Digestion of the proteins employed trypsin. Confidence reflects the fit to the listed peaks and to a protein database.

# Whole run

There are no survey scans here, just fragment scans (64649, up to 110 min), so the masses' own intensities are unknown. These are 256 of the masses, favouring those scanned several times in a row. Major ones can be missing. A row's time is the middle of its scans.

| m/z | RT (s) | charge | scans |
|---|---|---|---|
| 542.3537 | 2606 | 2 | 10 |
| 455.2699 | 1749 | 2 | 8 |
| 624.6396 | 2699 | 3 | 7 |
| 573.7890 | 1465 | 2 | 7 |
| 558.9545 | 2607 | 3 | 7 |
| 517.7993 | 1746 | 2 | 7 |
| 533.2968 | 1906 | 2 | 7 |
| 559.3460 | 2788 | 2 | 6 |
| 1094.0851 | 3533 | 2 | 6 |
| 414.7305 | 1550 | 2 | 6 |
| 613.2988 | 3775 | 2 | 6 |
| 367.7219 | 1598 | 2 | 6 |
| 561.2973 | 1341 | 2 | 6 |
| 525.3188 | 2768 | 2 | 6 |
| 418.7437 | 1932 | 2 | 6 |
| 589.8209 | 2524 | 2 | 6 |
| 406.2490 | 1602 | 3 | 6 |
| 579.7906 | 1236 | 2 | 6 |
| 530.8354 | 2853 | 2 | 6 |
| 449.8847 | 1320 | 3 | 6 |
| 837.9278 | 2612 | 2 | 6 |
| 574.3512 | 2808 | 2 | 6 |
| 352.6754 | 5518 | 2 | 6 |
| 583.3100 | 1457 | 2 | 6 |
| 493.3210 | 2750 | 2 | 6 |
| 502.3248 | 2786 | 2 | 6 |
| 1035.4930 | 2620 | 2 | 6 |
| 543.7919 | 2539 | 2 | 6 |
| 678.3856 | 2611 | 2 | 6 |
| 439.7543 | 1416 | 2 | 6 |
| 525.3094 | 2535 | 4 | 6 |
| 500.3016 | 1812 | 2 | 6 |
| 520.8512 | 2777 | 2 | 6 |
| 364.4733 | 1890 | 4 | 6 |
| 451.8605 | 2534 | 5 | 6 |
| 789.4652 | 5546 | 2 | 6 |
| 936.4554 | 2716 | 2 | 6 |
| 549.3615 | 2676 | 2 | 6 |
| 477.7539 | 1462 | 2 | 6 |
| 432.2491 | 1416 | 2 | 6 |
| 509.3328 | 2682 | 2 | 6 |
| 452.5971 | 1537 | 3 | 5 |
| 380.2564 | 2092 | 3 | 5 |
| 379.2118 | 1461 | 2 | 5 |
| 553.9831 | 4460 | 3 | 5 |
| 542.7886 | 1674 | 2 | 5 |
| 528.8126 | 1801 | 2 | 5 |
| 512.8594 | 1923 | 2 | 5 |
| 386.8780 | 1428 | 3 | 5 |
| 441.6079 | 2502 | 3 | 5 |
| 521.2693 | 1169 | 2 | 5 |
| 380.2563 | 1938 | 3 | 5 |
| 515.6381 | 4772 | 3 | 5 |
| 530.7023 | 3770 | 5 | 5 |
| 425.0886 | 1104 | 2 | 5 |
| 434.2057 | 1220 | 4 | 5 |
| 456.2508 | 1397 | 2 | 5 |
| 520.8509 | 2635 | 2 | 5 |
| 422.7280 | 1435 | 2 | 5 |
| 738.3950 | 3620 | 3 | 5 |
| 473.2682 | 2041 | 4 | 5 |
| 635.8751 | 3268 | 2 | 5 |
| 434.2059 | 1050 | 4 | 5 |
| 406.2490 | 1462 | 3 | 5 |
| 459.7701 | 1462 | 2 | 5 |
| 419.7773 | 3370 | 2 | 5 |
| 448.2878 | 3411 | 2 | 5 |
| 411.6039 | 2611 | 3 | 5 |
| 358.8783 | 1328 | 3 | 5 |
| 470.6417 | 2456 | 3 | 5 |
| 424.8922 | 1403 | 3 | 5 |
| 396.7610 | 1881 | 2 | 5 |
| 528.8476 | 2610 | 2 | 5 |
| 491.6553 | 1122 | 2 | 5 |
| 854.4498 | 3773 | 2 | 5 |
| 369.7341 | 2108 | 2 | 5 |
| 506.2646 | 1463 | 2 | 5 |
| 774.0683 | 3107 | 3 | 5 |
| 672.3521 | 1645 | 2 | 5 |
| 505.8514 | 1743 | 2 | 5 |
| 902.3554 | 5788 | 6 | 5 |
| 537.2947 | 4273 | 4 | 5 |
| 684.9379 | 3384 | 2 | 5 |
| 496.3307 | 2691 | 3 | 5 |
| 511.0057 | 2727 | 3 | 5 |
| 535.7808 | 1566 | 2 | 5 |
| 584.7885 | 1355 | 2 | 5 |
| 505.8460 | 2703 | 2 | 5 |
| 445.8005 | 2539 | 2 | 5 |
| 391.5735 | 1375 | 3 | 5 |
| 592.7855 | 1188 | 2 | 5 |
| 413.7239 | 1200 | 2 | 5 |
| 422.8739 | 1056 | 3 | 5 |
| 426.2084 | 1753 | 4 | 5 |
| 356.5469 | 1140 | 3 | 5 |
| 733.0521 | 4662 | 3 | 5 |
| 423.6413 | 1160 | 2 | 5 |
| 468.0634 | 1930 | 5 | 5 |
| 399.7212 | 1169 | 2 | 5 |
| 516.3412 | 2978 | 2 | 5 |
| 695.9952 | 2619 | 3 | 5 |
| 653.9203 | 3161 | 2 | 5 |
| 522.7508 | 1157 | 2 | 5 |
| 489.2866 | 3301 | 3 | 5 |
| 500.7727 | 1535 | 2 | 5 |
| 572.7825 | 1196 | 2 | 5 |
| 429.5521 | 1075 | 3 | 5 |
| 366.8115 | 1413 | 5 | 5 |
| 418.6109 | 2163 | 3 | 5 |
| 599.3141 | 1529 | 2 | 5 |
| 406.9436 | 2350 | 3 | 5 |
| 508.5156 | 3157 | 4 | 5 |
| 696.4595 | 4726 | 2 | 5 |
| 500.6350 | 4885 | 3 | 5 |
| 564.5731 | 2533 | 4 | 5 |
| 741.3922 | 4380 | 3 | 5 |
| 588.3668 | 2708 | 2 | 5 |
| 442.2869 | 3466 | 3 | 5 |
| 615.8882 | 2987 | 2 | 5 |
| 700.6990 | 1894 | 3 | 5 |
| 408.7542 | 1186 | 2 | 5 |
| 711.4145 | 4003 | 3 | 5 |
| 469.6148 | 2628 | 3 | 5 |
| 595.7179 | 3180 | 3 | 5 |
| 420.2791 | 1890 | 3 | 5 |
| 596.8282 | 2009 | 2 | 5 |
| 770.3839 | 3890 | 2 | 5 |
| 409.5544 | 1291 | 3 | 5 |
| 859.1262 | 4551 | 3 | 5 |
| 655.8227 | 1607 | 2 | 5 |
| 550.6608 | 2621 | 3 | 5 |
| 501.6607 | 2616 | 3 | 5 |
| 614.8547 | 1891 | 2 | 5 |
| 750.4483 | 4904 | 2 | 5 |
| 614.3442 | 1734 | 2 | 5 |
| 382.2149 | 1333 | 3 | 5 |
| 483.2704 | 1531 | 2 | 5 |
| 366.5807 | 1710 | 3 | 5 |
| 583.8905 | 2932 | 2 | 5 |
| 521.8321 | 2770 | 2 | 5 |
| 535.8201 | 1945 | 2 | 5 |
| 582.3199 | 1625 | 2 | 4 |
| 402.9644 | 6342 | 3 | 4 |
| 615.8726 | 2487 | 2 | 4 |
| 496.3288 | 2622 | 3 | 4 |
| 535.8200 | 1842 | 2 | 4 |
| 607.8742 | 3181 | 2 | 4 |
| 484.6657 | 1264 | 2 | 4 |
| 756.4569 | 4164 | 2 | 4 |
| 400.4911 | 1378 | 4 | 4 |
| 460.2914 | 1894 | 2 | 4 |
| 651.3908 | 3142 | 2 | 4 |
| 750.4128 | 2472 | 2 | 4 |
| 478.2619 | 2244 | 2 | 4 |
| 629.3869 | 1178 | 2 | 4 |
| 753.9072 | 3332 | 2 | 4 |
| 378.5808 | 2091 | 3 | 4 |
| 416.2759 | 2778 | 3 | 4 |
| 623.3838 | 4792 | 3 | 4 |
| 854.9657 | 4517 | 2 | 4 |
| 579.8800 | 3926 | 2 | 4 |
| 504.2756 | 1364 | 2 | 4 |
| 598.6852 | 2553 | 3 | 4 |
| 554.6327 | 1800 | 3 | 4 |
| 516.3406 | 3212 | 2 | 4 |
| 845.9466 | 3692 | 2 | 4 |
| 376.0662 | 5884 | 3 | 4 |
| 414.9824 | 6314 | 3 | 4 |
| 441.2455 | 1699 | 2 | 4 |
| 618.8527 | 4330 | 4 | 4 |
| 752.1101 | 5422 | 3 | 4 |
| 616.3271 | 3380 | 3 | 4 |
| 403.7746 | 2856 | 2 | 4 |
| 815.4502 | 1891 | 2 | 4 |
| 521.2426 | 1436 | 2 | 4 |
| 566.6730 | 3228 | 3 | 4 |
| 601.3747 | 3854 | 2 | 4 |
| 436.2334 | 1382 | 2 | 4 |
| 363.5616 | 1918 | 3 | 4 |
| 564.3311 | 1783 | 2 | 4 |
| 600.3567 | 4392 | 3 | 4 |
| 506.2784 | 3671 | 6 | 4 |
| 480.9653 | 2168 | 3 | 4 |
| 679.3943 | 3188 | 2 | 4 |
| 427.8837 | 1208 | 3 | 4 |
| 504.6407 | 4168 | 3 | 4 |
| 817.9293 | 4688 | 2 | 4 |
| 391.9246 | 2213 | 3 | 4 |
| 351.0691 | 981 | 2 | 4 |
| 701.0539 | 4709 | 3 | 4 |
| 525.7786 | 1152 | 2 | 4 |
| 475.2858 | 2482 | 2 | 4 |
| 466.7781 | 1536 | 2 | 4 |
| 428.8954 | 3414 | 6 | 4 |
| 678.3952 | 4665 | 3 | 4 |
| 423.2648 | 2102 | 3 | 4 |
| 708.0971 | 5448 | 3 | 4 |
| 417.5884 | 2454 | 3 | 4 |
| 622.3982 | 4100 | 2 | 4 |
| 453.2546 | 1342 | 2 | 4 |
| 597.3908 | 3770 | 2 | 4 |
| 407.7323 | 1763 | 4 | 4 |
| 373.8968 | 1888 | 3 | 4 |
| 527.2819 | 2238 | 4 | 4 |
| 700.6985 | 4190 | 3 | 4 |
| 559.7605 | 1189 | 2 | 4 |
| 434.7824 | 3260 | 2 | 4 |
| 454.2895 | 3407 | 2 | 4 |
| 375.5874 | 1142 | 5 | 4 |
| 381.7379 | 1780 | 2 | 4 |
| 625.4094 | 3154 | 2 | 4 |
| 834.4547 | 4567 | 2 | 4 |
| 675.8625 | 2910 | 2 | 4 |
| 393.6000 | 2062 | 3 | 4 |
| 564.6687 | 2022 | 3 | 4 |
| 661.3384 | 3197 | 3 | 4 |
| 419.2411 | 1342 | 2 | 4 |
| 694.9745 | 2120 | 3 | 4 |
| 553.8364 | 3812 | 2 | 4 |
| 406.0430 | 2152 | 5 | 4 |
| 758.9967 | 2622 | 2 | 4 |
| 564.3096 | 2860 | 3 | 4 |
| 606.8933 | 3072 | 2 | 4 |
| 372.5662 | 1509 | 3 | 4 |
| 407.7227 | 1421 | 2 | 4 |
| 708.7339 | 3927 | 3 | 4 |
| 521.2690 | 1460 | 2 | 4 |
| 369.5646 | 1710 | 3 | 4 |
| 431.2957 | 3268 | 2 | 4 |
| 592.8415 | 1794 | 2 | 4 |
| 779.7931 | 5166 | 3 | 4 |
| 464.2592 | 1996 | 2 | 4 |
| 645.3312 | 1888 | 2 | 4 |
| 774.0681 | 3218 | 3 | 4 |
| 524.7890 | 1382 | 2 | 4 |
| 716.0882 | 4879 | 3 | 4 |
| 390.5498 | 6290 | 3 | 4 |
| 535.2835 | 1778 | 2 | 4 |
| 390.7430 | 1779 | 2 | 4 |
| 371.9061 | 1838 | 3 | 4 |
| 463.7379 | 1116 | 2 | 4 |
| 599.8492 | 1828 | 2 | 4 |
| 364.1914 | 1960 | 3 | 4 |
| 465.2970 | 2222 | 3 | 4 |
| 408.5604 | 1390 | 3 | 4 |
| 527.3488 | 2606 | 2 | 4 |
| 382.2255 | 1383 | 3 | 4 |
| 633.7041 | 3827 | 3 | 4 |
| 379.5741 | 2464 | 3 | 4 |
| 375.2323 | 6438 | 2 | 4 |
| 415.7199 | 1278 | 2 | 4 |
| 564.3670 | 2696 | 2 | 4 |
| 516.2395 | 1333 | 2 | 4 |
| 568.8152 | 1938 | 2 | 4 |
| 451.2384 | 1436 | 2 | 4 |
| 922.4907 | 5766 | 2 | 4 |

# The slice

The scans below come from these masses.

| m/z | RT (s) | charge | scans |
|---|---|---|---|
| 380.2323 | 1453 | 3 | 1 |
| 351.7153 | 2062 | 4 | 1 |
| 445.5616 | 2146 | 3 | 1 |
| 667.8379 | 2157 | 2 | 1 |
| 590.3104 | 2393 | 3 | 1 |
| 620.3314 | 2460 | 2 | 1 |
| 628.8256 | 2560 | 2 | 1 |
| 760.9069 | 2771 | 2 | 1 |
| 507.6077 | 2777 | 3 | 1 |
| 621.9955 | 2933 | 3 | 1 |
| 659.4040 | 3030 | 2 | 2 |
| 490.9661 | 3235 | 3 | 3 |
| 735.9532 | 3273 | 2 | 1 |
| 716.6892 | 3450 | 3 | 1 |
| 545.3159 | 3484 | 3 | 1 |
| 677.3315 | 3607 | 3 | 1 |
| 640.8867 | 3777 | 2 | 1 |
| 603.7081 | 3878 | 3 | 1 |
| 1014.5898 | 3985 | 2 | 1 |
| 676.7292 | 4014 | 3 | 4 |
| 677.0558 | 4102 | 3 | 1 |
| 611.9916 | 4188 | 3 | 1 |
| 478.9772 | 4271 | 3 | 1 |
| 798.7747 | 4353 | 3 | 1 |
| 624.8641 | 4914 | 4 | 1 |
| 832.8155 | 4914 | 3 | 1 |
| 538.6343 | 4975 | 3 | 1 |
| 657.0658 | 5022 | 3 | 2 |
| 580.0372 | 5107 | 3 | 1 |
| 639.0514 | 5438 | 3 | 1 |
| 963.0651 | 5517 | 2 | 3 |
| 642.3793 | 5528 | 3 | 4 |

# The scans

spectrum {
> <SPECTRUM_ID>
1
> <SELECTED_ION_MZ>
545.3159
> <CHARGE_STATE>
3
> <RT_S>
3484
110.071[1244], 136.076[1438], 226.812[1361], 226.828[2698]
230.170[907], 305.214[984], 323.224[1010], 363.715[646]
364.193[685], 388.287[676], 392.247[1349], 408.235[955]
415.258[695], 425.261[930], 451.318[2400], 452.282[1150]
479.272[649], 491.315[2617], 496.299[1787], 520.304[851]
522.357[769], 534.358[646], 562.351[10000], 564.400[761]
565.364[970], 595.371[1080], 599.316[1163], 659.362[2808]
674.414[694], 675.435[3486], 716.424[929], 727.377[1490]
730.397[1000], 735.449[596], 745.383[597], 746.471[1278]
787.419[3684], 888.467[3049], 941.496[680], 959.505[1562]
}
Best hit: [TMTpro]-SVALATGAYAHIR, 99%
Annotation: 110.071 -> imm H; 136.076 -> imm Y; 305.214 -> tag ion; 392.247 -> b(1); 408.235 -> y(3)-NH3; 425.261 -> y(3); 479.272 -> y(4)-NH3; 491.315 -> b(2); 496.299 -> y(4); 534.358 -> a(3); 562.351 -> b(3); 659.362 -> y(5); 675.435 -> b(4); 730.397 -> y(6); 746.471 -> b(5); 787.419 -> y(7); 888.467 -> y(8); 941.496 -> y(9)-H2O; 959.505 -> y(9)

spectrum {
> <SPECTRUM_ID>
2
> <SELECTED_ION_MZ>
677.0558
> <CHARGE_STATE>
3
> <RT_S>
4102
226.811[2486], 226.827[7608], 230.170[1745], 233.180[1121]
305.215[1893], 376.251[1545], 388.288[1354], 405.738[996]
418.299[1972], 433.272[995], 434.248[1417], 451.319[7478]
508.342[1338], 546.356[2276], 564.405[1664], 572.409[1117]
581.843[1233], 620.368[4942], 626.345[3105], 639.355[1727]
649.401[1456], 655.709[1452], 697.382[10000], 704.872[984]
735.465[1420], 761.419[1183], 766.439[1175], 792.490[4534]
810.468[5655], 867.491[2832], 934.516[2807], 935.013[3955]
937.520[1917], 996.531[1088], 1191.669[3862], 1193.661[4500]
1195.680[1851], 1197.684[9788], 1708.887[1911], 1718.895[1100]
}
Best hit: [TMTpro]-ASYAIGQ[Deamidated]QIGGNLK[TMTpro], 95%
Annotation: 305.215 -> tag ion; 376.251 -> b(1); 451.319 -> y(1); 564.405 -> y(2); 581.843 -> y(8)^2; 626.345 -> b(3); 697.382 -> b(4); 735.465 -> y(4); 792.490 -> y(5); 810.468 -> b(5); 867.491 -> b(6); 996.531 -> b(7)

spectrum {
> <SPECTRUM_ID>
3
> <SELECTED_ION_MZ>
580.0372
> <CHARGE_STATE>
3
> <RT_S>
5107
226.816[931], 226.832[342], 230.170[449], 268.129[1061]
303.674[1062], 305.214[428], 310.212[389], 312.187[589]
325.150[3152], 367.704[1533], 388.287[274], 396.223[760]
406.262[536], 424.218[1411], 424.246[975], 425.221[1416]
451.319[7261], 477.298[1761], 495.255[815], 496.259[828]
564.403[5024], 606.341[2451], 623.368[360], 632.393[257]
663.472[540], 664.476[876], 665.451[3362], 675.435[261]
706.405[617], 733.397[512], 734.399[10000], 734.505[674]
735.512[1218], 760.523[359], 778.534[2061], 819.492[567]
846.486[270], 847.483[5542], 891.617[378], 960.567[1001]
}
Best hit: [TMTpro]-TAEQIILTLK[TMTpro], 99%
Annotation: 305.214 -> tag ion; 406.262 -> b(1); 451.319 -> y(1); 477.298 -> b(2); 564.403 -> y(2); 606.341 -> b(3); 665.451 -> y(3); 706.405 -> a(4); 734.399 -> b(4); 760.523 -> y(4)-H2O; 778.534 -> y(4); 819.492 -> a(5); 847.483 -> b(5); 891.617 -> y(5); 960.567 -> b(6)

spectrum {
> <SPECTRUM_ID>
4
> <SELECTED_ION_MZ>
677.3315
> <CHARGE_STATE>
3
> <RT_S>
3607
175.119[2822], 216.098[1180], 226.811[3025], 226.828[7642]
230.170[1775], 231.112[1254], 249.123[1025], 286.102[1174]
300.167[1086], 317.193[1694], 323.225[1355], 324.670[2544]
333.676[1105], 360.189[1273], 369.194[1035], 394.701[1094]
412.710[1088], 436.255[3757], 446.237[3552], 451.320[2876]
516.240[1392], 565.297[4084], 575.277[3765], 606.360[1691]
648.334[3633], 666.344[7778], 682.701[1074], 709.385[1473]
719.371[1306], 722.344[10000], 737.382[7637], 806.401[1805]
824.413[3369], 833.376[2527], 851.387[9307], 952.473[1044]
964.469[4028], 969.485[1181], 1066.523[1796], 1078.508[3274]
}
Best hit: [TMTpro]-METASQNLEFEEAAR, 99%
Annotation: 175.119 -> y(1); 216.098 -> SQ internal; 300.167 -> y(3)-NH3; 317.193 -> y(3); 436.255 -> b(1); 446.237 -> y(4); 565.297 -> b(2); 575.277 -> y(5); 648.334 -> b(3)-H2O; 666.344 -> b(3); 709.385 -> a(4); 719.371 -> b(4)-H2O; 722.344 -> y(6); 737.382 -> b(4); 806.401 -> b(5)-H2O; 824.413 -> b(5); 833.376 -> y(7)-H2O; 851.387 -> y(7); 952.473 -> b(6); 964.469 -> y(8); 1066.523 -> b(7); 1078.508 -> y(9)

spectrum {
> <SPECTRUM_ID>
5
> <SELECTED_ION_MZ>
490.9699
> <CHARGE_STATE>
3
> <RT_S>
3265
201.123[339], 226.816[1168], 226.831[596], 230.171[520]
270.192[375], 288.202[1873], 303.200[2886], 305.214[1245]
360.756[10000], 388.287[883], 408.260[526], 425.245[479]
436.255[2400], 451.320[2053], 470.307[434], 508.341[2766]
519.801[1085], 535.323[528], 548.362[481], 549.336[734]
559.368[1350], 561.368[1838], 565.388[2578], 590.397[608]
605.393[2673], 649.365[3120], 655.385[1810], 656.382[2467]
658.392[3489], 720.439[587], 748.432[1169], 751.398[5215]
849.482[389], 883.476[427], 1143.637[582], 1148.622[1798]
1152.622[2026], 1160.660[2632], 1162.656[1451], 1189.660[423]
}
Best hit: [TMTpro]-MISDIRK[TMTpro], 80%
Annotation: 305.214 -> tag ion; 360.756 -> y(3)^2; 408.260 -> a(1); 436.255 -> b(1); 451.320 -> y(1); 549.336 -> b(2); 590.397 -> y(2)-NH3; 751.398 -> b(4)

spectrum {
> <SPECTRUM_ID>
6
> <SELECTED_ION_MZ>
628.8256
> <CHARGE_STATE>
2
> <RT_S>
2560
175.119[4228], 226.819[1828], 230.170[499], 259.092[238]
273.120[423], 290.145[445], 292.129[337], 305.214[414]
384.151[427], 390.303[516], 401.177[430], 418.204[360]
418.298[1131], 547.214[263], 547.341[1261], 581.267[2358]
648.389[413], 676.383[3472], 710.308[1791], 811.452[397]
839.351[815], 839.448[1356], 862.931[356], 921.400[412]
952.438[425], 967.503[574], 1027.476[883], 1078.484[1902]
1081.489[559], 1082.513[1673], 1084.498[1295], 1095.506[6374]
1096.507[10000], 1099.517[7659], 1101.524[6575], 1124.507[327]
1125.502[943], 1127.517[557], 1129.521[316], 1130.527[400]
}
Best hit: [TMTpro]-LEEYQDR, 99%
Annotation: 175.119 -> y(1); 273.120 -> y(2)-NH3; 290.145 -> y(2); 305.214 -> tag ion; 390.303 -> a(1); 401.177 -> y(3)-NH3; 418.204 -> y(3); 418.298 -> b(1); 547.341 -> b(2); 581.267 -> y(4); 648.389 -> a(3); 676.383 -> b(3); 710.308 -> y(5); 811.452 -> a(4); 839.351 -> y(6); 839.448 -> b(4); 967.503 -> b(5)

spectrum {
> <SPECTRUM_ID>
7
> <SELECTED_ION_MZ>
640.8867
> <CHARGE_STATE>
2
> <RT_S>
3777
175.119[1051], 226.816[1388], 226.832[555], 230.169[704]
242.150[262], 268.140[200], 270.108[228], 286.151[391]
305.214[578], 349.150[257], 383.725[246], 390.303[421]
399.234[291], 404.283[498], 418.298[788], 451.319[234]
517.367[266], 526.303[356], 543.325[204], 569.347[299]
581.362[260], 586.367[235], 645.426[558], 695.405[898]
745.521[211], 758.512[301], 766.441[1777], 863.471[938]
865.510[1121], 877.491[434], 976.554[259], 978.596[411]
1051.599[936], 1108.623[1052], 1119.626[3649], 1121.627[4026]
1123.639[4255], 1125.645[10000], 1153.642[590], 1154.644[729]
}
Best hit: [TMTpro]-IYNAVLQR, 99%
Annotation: 175.119 -> y(1); 286.151 -> y(2)-NH3; 305.214 -> tag ion; 349.150 -> YNA internal; 390.303 -> a(1); 399.234 -> y(3)-NH3; 418.298 -> b(1); 581.362 -> b(2); 586.367 -> y(5); 695.405 -> b(3); 766.441 -> b(4); 863.471 -> y(7); 865.510 -> b(5); 978.596 -> b(6)

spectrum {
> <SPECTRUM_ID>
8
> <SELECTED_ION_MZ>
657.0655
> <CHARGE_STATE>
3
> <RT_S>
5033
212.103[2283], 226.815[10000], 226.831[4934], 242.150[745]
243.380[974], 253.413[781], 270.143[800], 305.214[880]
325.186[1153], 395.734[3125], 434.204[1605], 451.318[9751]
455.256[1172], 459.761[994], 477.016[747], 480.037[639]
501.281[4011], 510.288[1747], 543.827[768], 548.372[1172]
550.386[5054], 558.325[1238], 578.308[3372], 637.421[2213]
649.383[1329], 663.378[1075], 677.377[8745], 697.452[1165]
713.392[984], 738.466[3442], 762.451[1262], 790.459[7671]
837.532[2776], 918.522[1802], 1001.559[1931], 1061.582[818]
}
Best hit: [TMTpro]-SGEVLQTIVTSVK[TMTpro], 99%
Annotation: 242.150 -> LQ internal; 305.214 -> tag ion; 451.318 -> y(1); 550.386 -> y(2); 578.308 -> b(3); 637.421 -> y(3); 649.383 -> a(4); 677.377 -> b(4); 738.466 -> y(4); 790.459 -> b(5); 837.532 -> y(5); 918.522 -> b(6); 1001.559 -> b(7)-H2O

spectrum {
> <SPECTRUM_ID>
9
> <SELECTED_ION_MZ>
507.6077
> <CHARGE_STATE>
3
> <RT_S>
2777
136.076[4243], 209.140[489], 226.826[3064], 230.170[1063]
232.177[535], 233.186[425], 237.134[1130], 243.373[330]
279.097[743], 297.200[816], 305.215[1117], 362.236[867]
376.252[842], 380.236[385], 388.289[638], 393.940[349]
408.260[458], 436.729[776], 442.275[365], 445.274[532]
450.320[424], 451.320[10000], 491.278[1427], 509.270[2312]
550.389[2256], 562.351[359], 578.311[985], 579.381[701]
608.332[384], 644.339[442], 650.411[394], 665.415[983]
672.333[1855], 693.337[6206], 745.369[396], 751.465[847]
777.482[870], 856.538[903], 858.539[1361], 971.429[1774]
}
Best hit: [TMTpro]-ADSDYDVK[TMTpro], 99%
Annotation: 136.076 -> imm Y; 279.097 -> DY internal; 305.215 -> tag ion; 376.252 -> b(1); 451.320 -> y(1); 491.278 -> b(2); 550.389 -> y(2); 578.311 -> b(3); 665.415 -> y(3); 693.337 -> b(4); 971.429 -> b(6)

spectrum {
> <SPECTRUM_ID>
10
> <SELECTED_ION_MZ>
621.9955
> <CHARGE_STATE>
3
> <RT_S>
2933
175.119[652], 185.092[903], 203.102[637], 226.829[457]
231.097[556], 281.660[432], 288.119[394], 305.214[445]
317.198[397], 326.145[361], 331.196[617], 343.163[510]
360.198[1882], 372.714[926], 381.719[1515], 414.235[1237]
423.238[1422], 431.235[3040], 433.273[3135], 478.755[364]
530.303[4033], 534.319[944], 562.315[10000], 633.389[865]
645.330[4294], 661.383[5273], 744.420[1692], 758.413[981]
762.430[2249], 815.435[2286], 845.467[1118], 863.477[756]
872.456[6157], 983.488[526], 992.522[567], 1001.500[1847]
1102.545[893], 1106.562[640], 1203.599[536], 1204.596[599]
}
Best hit: [TMTpro]-QEVTTEGGLDVAGQR, 99%
Annotation: 175.119 -> y(1); 185.092 -> TT-H2O internal; 203.102 -> TT internal; 231.097 -> TE internal; 288.119 -> TEG internal; 305.214 -> tag ion; 343.163 -> GGLD internal; 360.198 -> y(3); 431.235 -> y(4); 433.273 -> b(1); 530.303 -> y(5); 534.319 -> a(2); 562.315 -> b(2); 633.389 -> a(3); 645.330 -> y(6); 661.383 -> b(3); 744.420 -> b(4)-H2O; 758.413 -> y(7); 762.430 -> b(4); 815.435 -> y(8); 845.467 -> b(5)-H2O; 863.477 -> b(5); 872.456 -> y(9); 983.488 -> y(10)-H2O; 992.522 -> b(6); 1001.500 -> y(10); 1102.545 -> y(11); 1106.562 -> b(8); 1203.599 -> y(12); 1204.596 -> y(12) iso1

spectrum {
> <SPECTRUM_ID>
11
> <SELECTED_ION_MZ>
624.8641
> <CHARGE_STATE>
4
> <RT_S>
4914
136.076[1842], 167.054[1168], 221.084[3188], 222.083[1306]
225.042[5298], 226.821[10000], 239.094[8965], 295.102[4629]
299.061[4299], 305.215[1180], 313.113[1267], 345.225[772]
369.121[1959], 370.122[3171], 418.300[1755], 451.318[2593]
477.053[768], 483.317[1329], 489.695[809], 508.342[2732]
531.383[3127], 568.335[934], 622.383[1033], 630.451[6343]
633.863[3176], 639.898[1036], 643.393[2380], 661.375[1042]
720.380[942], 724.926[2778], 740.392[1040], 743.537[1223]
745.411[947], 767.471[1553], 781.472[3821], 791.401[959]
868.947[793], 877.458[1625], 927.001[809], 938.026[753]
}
Best hit: [TMTpro]-ILVIAADERYLPTDNGK[TMTpro], 99%
Annotation: 136.076 -> imm Y; 305.215 -> tag ion; 418.300 -> b(1); 451.318 -> y(1); 508.342 -> y(2); 531.383 -> b(2); 622.383 -> y(3); 630.451 -> b(3); 643.393 -> b(9)^2; 720.380 -> y(4)-NH3; 724.926 -> b(10)^2; 740.392 -> y(10)-NH3^2; 743.537 -> b(4); 781.472 -> b(11)^2; 868.947 -> y(13)-NH3^2; 877.458 -> y(13)^2; 938.026 -> b(14)^2

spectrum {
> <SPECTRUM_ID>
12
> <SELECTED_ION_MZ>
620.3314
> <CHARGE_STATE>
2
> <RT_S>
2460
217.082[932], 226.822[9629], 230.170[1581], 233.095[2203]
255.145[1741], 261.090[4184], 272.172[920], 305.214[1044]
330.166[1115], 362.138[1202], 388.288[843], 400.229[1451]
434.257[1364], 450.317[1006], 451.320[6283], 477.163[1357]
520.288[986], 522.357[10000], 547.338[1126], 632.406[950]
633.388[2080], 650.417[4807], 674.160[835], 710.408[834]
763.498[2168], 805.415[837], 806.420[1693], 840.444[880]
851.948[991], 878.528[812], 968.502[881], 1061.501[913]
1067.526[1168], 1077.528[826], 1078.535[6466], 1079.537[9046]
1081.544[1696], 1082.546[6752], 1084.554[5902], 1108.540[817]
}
Best hit: METDLQAK[TMTpro], 99%
Annotation: 233.095 -> a(2); 261.090 -> b(2); 305.214 -> tag ion; 330.166 -> TDL internal; 362.138 -> b(3); 451.320 -> y(1); 477.163 -> b(4); 522.357 -> y(2); 632.406 -> y(3)-H2O; 633.388 -> y(3)-NH3; 650.417 -> y(3); 763.498 -> y(4); 878.528 -> y(5)

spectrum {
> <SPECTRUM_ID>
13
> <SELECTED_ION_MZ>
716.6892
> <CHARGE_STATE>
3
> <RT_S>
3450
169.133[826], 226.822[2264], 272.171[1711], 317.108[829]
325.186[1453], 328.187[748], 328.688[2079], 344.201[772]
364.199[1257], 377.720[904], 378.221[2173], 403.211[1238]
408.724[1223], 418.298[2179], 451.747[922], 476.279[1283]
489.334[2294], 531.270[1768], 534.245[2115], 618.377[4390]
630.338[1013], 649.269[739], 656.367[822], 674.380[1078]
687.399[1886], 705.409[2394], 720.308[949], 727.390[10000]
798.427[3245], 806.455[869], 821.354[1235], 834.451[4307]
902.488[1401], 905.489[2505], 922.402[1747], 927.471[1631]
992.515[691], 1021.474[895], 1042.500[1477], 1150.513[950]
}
Best hit: [TMTpro]-LAESEASNDQ[Deamidated]APVQMPR, 99%
Annotation: 272.171 -> y(2); 317.108 -> SND internal; 325.186 -> PVQ internal; 364.199 -> y(6)^2; 403.211 -> y(3); 418.298 -> b(1); 489.334 -> b(2); 531.270 -> y(4); 618.377 -> b(3); 630.338 -> y(5); 687.399 -> b(4)-H2O; 705.409 -> b(4); 727.390 -> y(6); 798.427 -> y(7); 806.455 -> a(5); 821.354 -> y(15)-H2O^2; 834.451 -> b(5); 905.489 -> b(6); 927.471 -> y(8); 992.515 -> b(7); 1042.500 -> y(9)

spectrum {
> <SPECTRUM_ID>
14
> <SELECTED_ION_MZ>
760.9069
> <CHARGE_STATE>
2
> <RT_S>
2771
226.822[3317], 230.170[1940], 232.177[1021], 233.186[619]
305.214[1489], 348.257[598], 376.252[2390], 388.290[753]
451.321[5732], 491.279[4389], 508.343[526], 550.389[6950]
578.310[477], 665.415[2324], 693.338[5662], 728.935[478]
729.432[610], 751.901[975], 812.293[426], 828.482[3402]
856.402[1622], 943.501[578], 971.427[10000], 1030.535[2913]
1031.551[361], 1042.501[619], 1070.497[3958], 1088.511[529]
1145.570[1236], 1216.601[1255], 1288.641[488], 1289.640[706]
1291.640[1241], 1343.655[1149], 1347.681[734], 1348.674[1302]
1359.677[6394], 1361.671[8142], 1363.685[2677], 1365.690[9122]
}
Same neutral mass as scan 9, in a different charge state and at about the same time. Shared peaks include scan 9's b(1), b(2), b(3), b(4), b(6), y(1), y(2) and y(3).
Best hit: [TMTpro]-ADSDYDVK[TMTpro], 99%
Annotation: 305.214 -> tag ion; 348.257 -> a(1); 376.252 -> b(1); 451.321 -> y(1); 491.279 -> b(2); 550.389 -> y(2); 578.310 -> b(3); 665.415 -> y(3); 693.338 -> b(4); 751.901 -> precursor-H2O^2; 828.482 -> y(4); 856.402 -> b(5); 943.501 -> y(5); 971.427 -> b(6); 1030.535 -> y(6); 1042.501 -> a(7); 1070.497 -> b(7); 1145.570 -> y(7)

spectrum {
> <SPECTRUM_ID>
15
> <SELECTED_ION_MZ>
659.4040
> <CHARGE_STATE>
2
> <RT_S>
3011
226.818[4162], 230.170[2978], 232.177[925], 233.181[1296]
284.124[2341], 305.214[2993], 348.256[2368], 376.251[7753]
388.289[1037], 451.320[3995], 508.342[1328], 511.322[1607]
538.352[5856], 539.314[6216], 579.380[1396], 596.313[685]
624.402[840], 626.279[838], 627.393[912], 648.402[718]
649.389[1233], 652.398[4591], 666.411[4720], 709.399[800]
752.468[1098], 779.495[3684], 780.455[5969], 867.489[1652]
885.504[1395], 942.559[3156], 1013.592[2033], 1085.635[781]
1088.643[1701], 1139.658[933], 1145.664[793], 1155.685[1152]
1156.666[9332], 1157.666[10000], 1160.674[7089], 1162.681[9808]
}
Best hit: [TMTpro]-AYLSAGK[TMTpro], 65%; else [TMTpro]-YALSAGK[TMTpro], 5%
Annotation, assuming the first: 305.214 -> tag ion; 348.256 -> a(1); 376.251 -> b(1); 451.320 -> y(1); 508.342 -> y(2); 511.322 -> a(2); 539.314 -> b(2); 579.380 -> y(3); 624.402 -> a(3); 648.402 -> y(4)-H2O; 649.389 -> y(4)-NH3; 652.398 -> b(3); 666.411 -> y(4); 779.495 -> y(5); 867.489 -> b(6); 942.559 -> y(6)

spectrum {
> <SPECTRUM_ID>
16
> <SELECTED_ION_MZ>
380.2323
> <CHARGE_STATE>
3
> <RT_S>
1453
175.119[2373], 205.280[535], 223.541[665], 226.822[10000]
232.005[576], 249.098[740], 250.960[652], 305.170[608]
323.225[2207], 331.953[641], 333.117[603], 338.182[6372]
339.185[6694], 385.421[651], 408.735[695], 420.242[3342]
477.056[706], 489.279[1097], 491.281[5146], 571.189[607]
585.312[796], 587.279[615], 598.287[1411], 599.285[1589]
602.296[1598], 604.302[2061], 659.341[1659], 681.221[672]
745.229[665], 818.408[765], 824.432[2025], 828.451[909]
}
Best hit: no peptide assigned

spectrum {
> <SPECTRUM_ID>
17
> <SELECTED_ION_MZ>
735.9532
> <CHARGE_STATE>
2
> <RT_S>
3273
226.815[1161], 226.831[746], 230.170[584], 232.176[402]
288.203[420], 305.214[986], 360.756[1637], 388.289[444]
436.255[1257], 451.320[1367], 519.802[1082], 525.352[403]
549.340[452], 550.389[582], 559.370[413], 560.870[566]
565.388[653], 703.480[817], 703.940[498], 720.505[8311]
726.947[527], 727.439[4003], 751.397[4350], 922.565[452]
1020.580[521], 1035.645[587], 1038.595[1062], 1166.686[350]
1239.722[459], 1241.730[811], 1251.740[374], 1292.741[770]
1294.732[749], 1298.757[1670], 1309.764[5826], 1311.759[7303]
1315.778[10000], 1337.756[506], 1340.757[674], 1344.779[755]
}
Best hit: [TMTpro]-MISDIRK[TMTpro], 95%
Annotation: 305.214 -> tag ion; 436.255 -> b(1); 451.320 -> y(1); 549.340 -> b(2); 703.480 -> y(3)-NH3; 720.505 -> y(3); 726.947 -> precursor-H2O^2; 727.439 -> precursor-NH3^2; 751.397 -> b(4); 922.565 -> y(5); 1020.580 -> b(6); 1035.645 -> y(6)

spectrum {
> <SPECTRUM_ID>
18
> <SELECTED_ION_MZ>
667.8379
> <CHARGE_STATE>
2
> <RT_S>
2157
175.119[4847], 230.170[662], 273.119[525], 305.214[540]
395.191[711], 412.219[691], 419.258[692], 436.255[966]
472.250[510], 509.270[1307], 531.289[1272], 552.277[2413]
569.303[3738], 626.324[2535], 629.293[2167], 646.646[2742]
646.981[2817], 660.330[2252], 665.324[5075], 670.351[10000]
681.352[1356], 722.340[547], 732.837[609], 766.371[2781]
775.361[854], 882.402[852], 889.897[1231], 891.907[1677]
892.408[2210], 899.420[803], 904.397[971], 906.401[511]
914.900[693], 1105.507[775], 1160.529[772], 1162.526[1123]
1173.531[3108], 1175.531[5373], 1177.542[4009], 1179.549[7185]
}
Best hit: [TMTpro]-MNDTPPAER, 99%
Annotation: 175.119 -> y(1); 305.214 -> tag ion; 395.191 -> PPAE internal; 436.255 -> b(1); 472.250 -> y(4); 552.277 -> y(5)-NH3; 569.303 -> y(5); 665.324 -> b(3); 670.351 -> y(6); 766.371 -> b(4); 882.402 -> y(8)-NH3; 899.420 -> y(8)

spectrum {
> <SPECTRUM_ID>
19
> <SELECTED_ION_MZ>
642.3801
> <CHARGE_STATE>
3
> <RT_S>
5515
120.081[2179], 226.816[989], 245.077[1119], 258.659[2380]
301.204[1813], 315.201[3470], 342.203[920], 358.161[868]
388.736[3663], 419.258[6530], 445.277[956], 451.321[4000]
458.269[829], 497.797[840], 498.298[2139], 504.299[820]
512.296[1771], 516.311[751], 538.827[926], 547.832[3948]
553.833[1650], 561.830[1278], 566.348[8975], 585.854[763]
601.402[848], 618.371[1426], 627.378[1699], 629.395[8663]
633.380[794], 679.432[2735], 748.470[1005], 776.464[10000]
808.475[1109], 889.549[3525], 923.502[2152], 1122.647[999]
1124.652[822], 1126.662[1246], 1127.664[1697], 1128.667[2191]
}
Best hit: [TMTpro]-NPLFLLDEIDK[TMTpro], 99%
Annotation: 120.081 -> imm F; 245.077 -> DE internal; 342.203 -> LLD internal; 358.161 -> LDE internal; 419.258 -> b(1); 451.321 -> y(1); 498.298 -> b(2)-H2O; 516.311 -> b(2); 566.348 -> y(2); 601.402 -> a(3); 629.395 -> b(3); 679.432 -> y(3); 748.470 -> a(4); 776.464 -> b(4); 808.475 -> y(4); 889.549 -> b(5); 923.502 -> y(5)

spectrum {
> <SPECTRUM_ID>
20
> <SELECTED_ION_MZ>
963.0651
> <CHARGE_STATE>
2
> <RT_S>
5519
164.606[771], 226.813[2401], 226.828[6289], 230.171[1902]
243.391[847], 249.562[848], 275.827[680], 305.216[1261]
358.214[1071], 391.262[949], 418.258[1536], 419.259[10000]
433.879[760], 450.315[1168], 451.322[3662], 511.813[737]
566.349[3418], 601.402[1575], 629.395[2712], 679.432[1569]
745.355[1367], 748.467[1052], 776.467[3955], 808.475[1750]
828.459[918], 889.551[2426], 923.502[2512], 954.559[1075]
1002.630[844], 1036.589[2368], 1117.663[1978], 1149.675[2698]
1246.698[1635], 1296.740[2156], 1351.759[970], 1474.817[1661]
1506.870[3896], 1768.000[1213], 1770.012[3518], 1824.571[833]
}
The same neutral mass as scan 19, in a different charge state and at about the same time. Shared peaks include that scan's b(3), b(4), b(5), y(1), y(2), y(3), y(4) and y(5).
Best hit: [TMTpro]-NPLFLLDEIDK[TMTpro], 99%
Annotation: 305.216 -> tag ion; 358.214 -> PLF internal; 391.262 -> a(1); 419.259 -> b(1); 451.322 -> y(1); 566.349 -> y(2); 601.402 -> a(3); 629.395 -> b(3); 679.432 -> y(3); 748.467 -> a(4); 776.467 -> b(4); 808.475 -> y(4); 889.551 -> b(5); 923.502 -> y(5); 954.559 -> precursor-NH3^2; 1002.630 -> b(6); 1036.589 -> y(6); 1117.663 -> b(7); 1149.675 -> y(7); 1246.698 -> b(8); 1296.740 -> y(8); 1474.817 -> b(10); 1506.870 -> y(10)

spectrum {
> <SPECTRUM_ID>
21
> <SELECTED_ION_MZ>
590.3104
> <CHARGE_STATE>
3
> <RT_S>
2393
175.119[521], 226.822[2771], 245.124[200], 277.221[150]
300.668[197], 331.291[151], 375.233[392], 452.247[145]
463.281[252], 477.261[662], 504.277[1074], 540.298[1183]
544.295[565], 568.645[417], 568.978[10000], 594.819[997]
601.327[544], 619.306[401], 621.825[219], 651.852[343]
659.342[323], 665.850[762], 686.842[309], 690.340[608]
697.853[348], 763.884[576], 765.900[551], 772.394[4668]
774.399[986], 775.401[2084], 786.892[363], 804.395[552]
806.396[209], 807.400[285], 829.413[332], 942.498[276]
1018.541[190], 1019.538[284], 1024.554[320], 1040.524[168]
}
Best hit: [TMTpro]-M[Oxidation]ETQIRADEISR, 99%
Annotation: 175.119 -> y(1); 245.124 -> y(2)-NH3; 375.233 -> y(3); 452.247 -> b(1); 504.277 -> y(4); 540.298 -> b(6)^2; 544.295 -> y(9)^2; 568.978 -> precursor-CH4SO^3; 594.819 -> y(10)^2; 619.306 -> y(5); 659.342 -> y(11)^2; 690.340 -> y(6); 697.853 -> b(9)^2; 829.413 -> y(7)-NH3; 942.498 -> y(8)-NH3

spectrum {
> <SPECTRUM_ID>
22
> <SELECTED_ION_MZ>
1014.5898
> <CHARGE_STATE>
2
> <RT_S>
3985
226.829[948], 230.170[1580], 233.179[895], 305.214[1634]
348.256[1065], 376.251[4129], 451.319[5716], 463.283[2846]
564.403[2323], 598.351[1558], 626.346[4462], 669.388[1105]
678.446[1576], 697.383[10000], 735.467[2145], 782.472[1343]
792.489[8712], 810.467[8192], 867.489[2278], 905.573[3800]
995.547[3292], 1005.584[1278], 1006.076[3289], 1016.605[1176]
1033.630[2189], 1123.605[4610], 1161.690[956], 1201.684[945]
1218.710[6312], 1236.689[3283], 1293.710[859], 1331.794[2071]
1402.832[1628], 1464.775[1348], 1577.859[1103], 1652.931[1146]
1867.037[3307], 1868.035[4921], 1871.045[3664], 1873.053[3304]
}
Compared with scan 2, the neutral mass is about 0.98 Da lighter. The peaks in common include scan 2's b(3), b(4), b(5), b(6), y(1), y(2), y(4) and y(5). Shifted by that mass: that scan's b(7) to 995.547.
Best hit: [TMTpro]-ASYAIGQQIGGNLK[TMTpro], 99%
Annotation: 305.214 -> tag ion; 348.256 -> a(1); 376.251 -> b(1); 451.319 -> y(1); 463.283 -> b(2); 564.403 -> y(2); 598.351 -> a(3); 626.346 -> b(3); 669.388 -> a(4); 678.446 -> y(3); 697.383 -> b(4); 735.467 -> y(4); 782.472 -> a(5); 792.489 -> y(5); 810.467 -> b(5); 867.489 -> b(6); 905.573 -> y(6); 995.547 -> b(7); 1005.584 -> precursor-H2O^2; 1006.076 -> precursor-NH3^2; 1016.605 -> y(7)-NH3; 1033.630 -> y(7); 1123.605 -> b(8); 1161.690 -> y(8); 1201.684 -> y(9)-NH3; 1218.710 -> y(9); 1236.689 -> b(9); 1293.710 -> b(10); 1331.794 -> y(10); 1402.832 -> y(11); 1464.775 -> b(12); 1577.859 -> b(13); 1652.931 -> y(13)

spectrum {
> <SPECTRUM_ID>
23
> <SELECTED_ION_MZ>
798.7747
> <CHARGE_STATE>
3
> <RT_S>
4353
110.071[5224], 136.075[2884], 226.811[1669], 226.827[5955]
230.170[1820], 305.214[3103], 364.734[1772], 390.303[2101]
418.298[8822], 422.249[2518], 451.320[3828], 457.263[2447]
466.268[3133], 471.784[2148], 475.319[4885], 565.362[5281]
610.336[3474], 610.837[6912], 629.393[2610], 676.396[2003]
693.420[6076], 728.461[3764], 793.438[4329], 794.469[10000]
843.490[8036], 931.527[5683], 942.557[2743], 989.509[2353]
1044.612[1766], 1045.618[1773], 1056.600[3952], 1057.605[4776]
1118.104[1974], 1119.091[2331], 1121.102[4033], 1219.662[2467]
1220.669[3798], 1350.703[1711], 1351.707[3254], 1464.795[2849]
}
Best hit: [TMTpro]-LGPGVDVNYMLHTQNK[TMTpro], 99%
Annotation: 110.071 -> imm H; 136.075 -> imm Y; 305.214 -> tag ion; 390.303 -> a(1); 418.298 -> b(1); 451.320 -> y(1); 457.263 -> y(5)-H2O^2; 466.268 -> y(5)^2; 475.319 -> b(2); 565.362 -> y(2); 629.393 -> b(4); 676.396 -> y(3)-NH3; 693.420 -> y(3); 728.461 -> b(5); 794.469 -> y(4); 843.490 -> b(6); 931.527 -> y(5); 942.557 -> b(7); 1044.612 -> y(6); 1045.618 -> y(6) iso1; 1056.600 -> b(8); 1057.605 -> b(8) iso1; 1219.662 -> b(9); 1350.703 -> b(10)

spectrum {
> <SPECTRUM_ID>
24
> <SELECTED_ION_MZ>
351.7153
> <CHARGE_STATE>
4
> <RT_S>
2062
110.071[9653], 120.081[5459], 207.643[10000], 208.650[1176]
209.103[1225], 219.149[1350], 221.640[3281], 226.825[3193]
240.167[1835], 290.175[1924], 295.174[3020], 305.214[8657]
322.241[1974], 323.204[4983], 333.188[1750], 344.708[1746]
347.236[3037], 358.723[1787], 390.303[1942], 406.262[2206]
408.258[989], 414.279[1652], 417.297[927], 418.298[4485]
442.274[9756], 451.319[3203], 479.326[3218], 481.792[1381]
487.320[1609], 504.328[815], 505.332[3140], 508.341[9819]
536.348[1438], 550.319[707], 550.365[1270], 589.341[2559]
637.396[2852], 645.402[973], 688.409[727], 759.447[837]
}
Best hit: [TMTpro]-HFVAHGK[TMTpro], 99%
Annotation: 110.071 -> imm H; 120.081 -> imm F; 209.103 -> AH internal; 221.640 -> b(1)^2; 295.174 -> b(2)^2; 305.214 -> tag ion; 323.204 -> y(3)^2; 344.708 -> b(3)^2; 358.723 -> y(4)^2; 408.258 -> y(5)^2; 414.279 -> a(1); 442.274 -> b(1); 451.319 -> y(1); 481.792 -> y(6)^2; 508.341 -> y(2); 589.341 -> b(2); 645.402 -> y(3); 688.409 -> b(3); 759.447 -> b(4)

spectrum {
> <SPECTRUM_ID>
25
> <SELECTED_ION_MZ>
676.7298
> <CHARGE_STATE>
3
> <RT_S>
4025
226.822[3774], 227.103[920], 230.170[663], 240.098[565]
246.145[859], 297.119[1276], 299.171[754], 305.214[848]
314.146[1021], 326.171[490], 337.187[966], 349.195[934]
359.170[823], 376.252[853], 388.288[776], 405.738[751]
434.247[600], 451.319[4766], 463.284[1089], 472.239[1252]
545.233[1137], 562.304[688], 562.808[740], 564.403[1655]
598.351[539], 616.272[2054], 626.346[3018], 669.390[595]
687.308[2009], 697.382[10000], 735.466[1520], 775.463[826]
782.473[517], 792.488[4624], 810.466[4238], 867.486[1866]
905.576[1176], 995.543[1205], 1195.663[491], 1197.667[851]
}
Same neutral mass as scan 22, in a different charge state. The peaks in common include that scan's b(5), b(6), b(7), y(1), y(2), y(4), y(5) and y(6).
Best hit: [TMTpro]-ASYAIGQQIGGNLK[TMTpro], 99%
Annotation: 299.171 -> IGQ internal; 305.214 -> tag ion; 314.146 -> GQQ internal; 376.252 -> b(1); 451.319 -> y(1); 463.284 -> b(2); 564.403 -> y(2); 598.351 -> a(3); 626.346 -> b(3); 669.390 -> a(4); 697.382 -> b(4); 735.466 -> y(4); 775.463 -> y(5)-NH3; 782.473 -> a(5); 792.488 -> y(5); 810.466 -> b(5); 867.486 -> b(6); 905.576 -> y(6); 995.543 -> b(7)

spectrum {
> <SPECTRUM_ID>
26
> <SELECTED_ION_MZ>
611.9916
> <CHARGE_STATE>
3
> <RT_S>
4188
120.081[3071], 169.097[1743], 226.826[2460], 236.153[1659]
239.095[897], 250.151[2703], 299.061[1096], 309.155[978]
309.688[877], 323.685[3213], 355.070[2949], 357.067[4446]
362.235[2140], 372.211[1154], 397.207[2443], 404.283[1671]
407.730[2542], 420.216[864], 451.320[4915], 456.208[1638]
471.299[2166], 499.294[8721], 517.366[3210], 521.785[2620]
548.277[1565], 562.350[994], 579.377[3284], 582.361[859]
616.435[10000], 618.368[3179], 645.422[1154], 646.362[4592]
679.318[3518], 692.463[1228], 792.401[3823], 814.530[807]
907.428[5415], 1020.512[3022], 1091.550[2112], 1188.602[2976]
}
Best hit: [TMTpro]-GHFPAIDIMQSASR, 99%
Annotation: 120.081 -> imm F; 169.097 -> PA internal; 250.151 -> b(2)^2; 323.685 -> b(3)^2; 362.235 -> b(1); 372.211 -> b(4)^2; 397.207 -> PAID internal; 407.730 -> b(5)^2; 420.216 -> y(4); 471.299 -> a(2); 499.294 -> b(2); 521.785 -> b(7)^2; 548.277 -> y(5); 618.368 -> a(3); 646.362 -> b(3); 679.318 -> y(6); 792.401 -> y(7); 907.428 -> y(8); 1020.512 -> y(9); 1091.550 -> y(10); 1188.602 -> y(11)

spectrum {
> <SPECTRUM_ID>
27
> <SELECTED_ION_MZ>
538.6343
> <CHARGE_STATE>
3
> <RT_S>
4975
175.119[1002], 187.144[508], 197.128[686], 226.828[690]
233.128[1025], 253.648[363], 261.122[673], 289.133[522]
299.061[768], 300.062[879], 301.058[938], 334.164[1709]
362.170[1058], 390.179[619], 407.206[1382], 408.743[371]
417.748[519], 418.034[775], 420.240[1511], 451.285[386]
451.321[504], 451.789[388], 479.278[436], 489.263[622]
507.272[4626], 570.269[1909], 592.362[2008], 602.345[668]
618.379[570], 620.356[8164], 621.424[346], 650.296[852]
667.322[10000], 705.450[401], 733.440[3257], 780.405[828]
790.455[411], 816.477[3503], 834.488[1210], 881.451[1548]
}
Best hit: [TMTpro]-DSLLTLPYTMR, 99%
Annotation: 175.119 -> y(1); 233.128 -> PY-CO internal; 261.122 -> PY internal; 289.133 -> y(2)-NH3; 334.164 -> y(5)^2; 362.170 -> PYT internal; 390.179 -> y(3)-NH3; 407.206 -> y(3); 420.240 -> b(1); 479.278 -> a(2); 489.263 -> b(2)-H2O; 507.272 -> b(2); 570.269 -> y(4); 592.362 -> a(3); 602.345 -> b(3)-H2O; 620.356 -> b(3); 650.296 -> y(5)-NH3; 667.322 -> y(5); 705.450 -> a(4); 733.440 -> b(4); 780.405 -> y(6); 816.477 -> b(5)-H2O; 834.488 -> b(5); 881.451 -> y(7)

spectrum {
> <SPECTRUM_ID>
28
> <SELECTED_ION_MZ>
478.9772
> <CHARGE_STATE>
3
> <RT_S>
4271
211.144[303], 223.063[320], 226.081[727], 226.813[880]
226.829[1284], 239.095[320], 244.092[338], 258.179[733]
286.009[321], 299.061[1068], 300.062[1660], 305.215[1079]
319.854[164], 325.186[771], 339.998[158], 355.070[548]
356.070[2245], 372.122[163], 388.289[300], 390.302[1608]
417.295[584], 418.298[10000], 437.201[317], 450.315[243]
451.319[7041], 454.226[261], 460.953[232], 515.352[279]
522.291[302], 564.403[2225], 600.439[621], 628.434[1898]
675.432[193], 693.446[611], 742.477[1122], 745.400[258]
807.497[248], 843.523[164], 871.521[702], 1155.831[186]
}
Best hit: [TMTpro]-IPLNEIK[TMTpro], 50%; else [TMTpro]-LPLNELK[TMTpro], 50%
Annotation, assuming the first: 211.144 -> PL internal; 226.081 -> NE-H2O internal; 244.092 -> NE internal; 305.215 -> tag ion; 325.186 -> PLN internal; 390.302 -> a(1); 418.298 -> b(1); 451.319 -> y(1); 454.226 -> PLNE internal; 515.352 -> b(2); 564.403 -> y(2); 600.439 -> a(3); 628.434 -> b(3); 675.432 -> y(3)-H2O; 693.446 -> y(3); 742.477 -> b(4); 843.523 -> a(5); 871.521 -> b(5)

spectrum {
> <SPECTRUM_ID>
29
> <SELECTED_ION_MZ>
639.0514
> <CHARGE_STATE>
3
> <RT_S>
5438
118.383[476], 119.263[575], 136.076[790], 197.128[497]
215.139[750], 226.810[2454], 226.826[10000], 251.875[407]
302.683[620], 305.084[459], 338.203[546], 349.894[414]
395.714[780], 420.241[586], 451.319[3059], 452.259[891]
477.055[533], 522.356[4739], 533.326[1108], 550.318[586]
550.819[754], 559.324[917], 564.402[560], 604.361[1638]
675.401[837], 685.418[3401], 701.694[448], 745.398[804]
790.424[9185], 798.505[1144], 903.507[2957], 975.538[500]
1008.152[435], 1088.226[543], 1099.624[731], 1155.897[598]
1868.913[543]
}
Best hit: [TMTpro]-DIAADLLTLYAK[TMTpro], 99%
Annotation: 136.076 -> imm Y; 197.128 -> LT-H2O internal; 215.139 -> LT internal; 420.241 -> b(1); 451.319 -> y(1); 522.356 -> y(2); 533.326 -> b(2); 604.361 -> b(3); 675.401 -> b(4); 685.418 -> y(3); 790.424 -> b(5); 798.505 -> y(4); 903.507 -> b(6); 1099.624 -> b(8)-H2O

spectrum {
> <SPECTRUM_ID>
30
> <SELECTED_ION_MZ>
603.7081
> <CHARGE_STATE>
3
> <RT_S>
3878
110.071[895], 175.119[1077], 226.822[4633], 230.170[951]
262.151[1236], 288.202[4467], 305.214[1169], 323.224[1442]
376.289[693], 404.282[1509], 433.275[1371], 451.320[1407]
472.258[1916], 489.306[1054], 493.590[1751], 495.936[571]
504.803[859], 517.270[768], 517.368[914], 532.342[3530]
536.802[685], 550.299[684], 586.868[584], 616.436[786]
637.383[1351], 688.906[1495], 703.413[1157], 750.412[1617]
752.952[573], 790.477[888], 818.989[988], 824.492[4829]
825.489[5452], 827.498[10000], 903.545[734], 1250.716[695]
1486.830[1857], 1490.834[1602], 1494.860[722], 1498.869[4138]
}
Best hit: [TMTpro]-VIVSEALRGEK[TMTpro], 90%
Annotation: 305.214 -> tag ion; 376.289 -> a(1); 404.282 -> b(1); 451.320 -> y(1); 489.306 -> y(6)^2; 517.368 -> b(2); 586.868 -> b(8)^2; 616.436 -> b(3); 637.383 -> y(3); 703.413 -> y(10)^2; 903.545 -> b(6)

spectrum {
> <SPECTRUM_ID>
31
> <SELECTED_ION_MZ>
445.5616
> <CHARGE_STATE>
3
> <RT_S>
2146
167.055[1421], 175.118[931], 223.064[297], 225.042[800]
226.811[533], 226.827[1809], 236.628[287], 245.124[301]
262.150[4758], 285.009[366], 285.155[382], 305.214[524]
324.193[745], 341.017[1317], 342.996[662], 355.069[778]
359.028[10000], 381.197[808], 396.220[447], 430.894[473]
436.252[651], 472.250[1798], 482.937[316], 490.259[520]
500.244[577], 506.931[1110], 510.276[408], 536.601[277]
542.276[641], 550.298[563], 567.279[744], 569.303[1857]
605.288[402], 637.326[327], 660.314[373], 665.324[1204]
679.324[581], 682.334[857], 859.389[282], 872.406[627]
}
Same neutral mass as scan 18, at another charge and at about the same time. Shared peaks include scan 18's b(1), b(3), y(1), y(4) and y(5).
Best hit: [TMTpro]-MNDTPPAER, 99%
Annotation: 175.118 -> y(1); 236.628 -> y(4)^2; 285.155 -> y(5)^2; 305.214 -> tag ion; 436.252 -> b(1); 472.250 -> y(4); 550.298 -> b(2); 569.303 -> y(5); 637.326 -> a(3); 665.324 -> b(3)

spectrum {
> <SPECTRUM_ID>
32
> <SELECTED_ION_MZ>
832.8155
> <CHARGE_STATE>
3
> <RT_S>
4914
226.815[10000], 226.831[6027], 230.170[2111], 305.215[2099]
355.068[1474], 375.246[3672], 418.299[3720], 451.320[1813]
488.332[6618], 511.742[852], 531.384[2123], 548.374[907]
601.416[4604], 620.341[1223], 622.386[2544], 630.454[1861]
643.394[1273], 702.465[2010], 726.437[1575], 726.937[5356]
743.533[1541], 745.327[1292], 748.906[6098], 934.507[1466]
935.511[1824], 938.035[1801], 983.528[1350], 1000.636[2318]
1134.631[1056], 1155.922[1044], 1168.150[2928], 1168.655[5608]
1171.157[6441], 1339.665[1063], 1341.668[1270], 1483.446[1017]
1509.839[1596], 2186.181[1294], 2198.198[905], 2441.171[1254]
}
The same neutral mass as scan 11, at another charge and at about the same time. Shared peaks include that scan's b(1), b(2), b(3), b(4), b(9)^2, b(14)^2, y(1) and y(3).
Best hit: [TMTpro]-ILVIAADERYLPTDNGK[TMTpro], 99%
Annotation: 305.215 -> tag ion; 418.299 -> b(1); 451.320 -> y(1); 531.384 -> b(2); 622.386 -> y(3); 630.454 -> b(3); 643.394 -> b(9)^2; 743.533 -> b(4); 748.906 -> y(10)^2; 935.511 -> y(6); 938.035 -> b(14)^2; 983.528 -> y(15)^2; 1000.636 -> b(7)

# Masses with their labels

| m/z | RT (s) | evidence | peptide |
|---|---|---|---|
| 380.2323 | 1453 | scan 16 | unassigned |
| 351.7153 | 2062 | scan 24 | [TMTpro]-HFVAHGK[TMTpro] |
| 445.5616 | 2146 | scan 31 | [TMTpro]-MNDTPPAER |
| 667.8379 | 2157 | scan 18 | [TMTpro]-MNDTPPAER |
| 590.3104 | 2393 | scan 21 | [TMTpro]-M[Oxidation]ETQIRADEISR |
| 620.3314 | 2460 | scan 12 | METDLQAK[TMTpro] |
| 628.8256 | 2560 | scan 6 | [TMTpro]-LEEYQDR |
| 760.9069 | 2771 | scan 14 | [TMTpro]-ADSDYDVK[TMTpro] |
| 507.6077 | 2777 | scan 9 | [TMTpro]-ADSDYDVK[TMTpro] |
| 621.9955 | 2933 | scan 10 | [TMTpro]-QEVTTEGGLDVAGQR |
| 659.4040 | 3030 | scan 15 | [TMTpro]-AYLSAGK[TMTpro] (uncertain) |
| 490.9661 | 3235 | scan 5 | [TMTpro]-MISDIRK[TMTpro] (uncertain) |
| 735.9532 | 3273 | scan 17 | [TMTpro]-MISDIRK[TMTpro] |
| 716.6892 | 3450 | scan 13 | [TMTpro]-LAESEASNDQ[Deamidated]APVQMPR |
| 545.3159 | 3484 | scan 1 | [TMTpro]-SVALATGAYAHIR |
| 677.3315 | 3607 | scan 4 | [TMTpro]-METASQNLEFEEAAR |
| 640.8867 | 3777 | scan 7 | [TMTpro]-IYNAVLQR |
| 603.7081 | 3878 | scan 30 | [TMTpro]-VIVSEALRGEK[TMTpro] |
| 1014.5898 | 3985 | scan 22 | [TMTpro]-ASYAIGQQIGGNLK[TMTpro] |
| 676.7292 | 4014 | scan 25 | [TMTpro]-ASYAIGQQIGGNLK[TMTpro] |
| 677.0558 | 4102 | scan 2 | [TMTpro]-ASYAIGQ[Deamidated]QIGGNLK[TMTpro] |
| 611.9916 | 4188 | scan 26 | [TMTpro]-GHFPAIDIMQSASR |
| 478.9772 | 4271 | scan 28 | [TMTpro]-IPLNEIK[TMTpro] (I or L uncertain) |
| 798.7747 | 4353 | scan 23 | [TMTpro]-LGPGVDVNYMLHTQNK[TMTpro] |
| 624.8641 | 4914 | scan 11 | [TMTpro]-ILVIAADERYLPTDNGK[TMTpro] |
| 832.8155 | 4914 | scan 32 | [TMTpro]-ILVIAADERYLPTDNGK[TMTpro] |
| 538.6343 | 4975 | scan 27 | [TMTpro]-DSLLTLPYTMR |
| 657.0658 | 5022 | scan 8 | [TMTpro]-SGEVLQTIVTSVK[TMTpro] |
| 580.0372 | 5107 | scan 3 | [TMTpro]-TAEQIILTLK[TMTpro] |
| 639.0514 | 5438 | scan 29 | [TMTpro]-DIAADLLTLYAK[TMTpro] |
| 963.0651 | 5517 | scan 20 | [TMTpro]-NPLFLLDEIDK[TMTpro] |
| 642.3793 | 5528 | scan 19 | [TMTpro]-NPLFLLDEIDK[TMTpro] |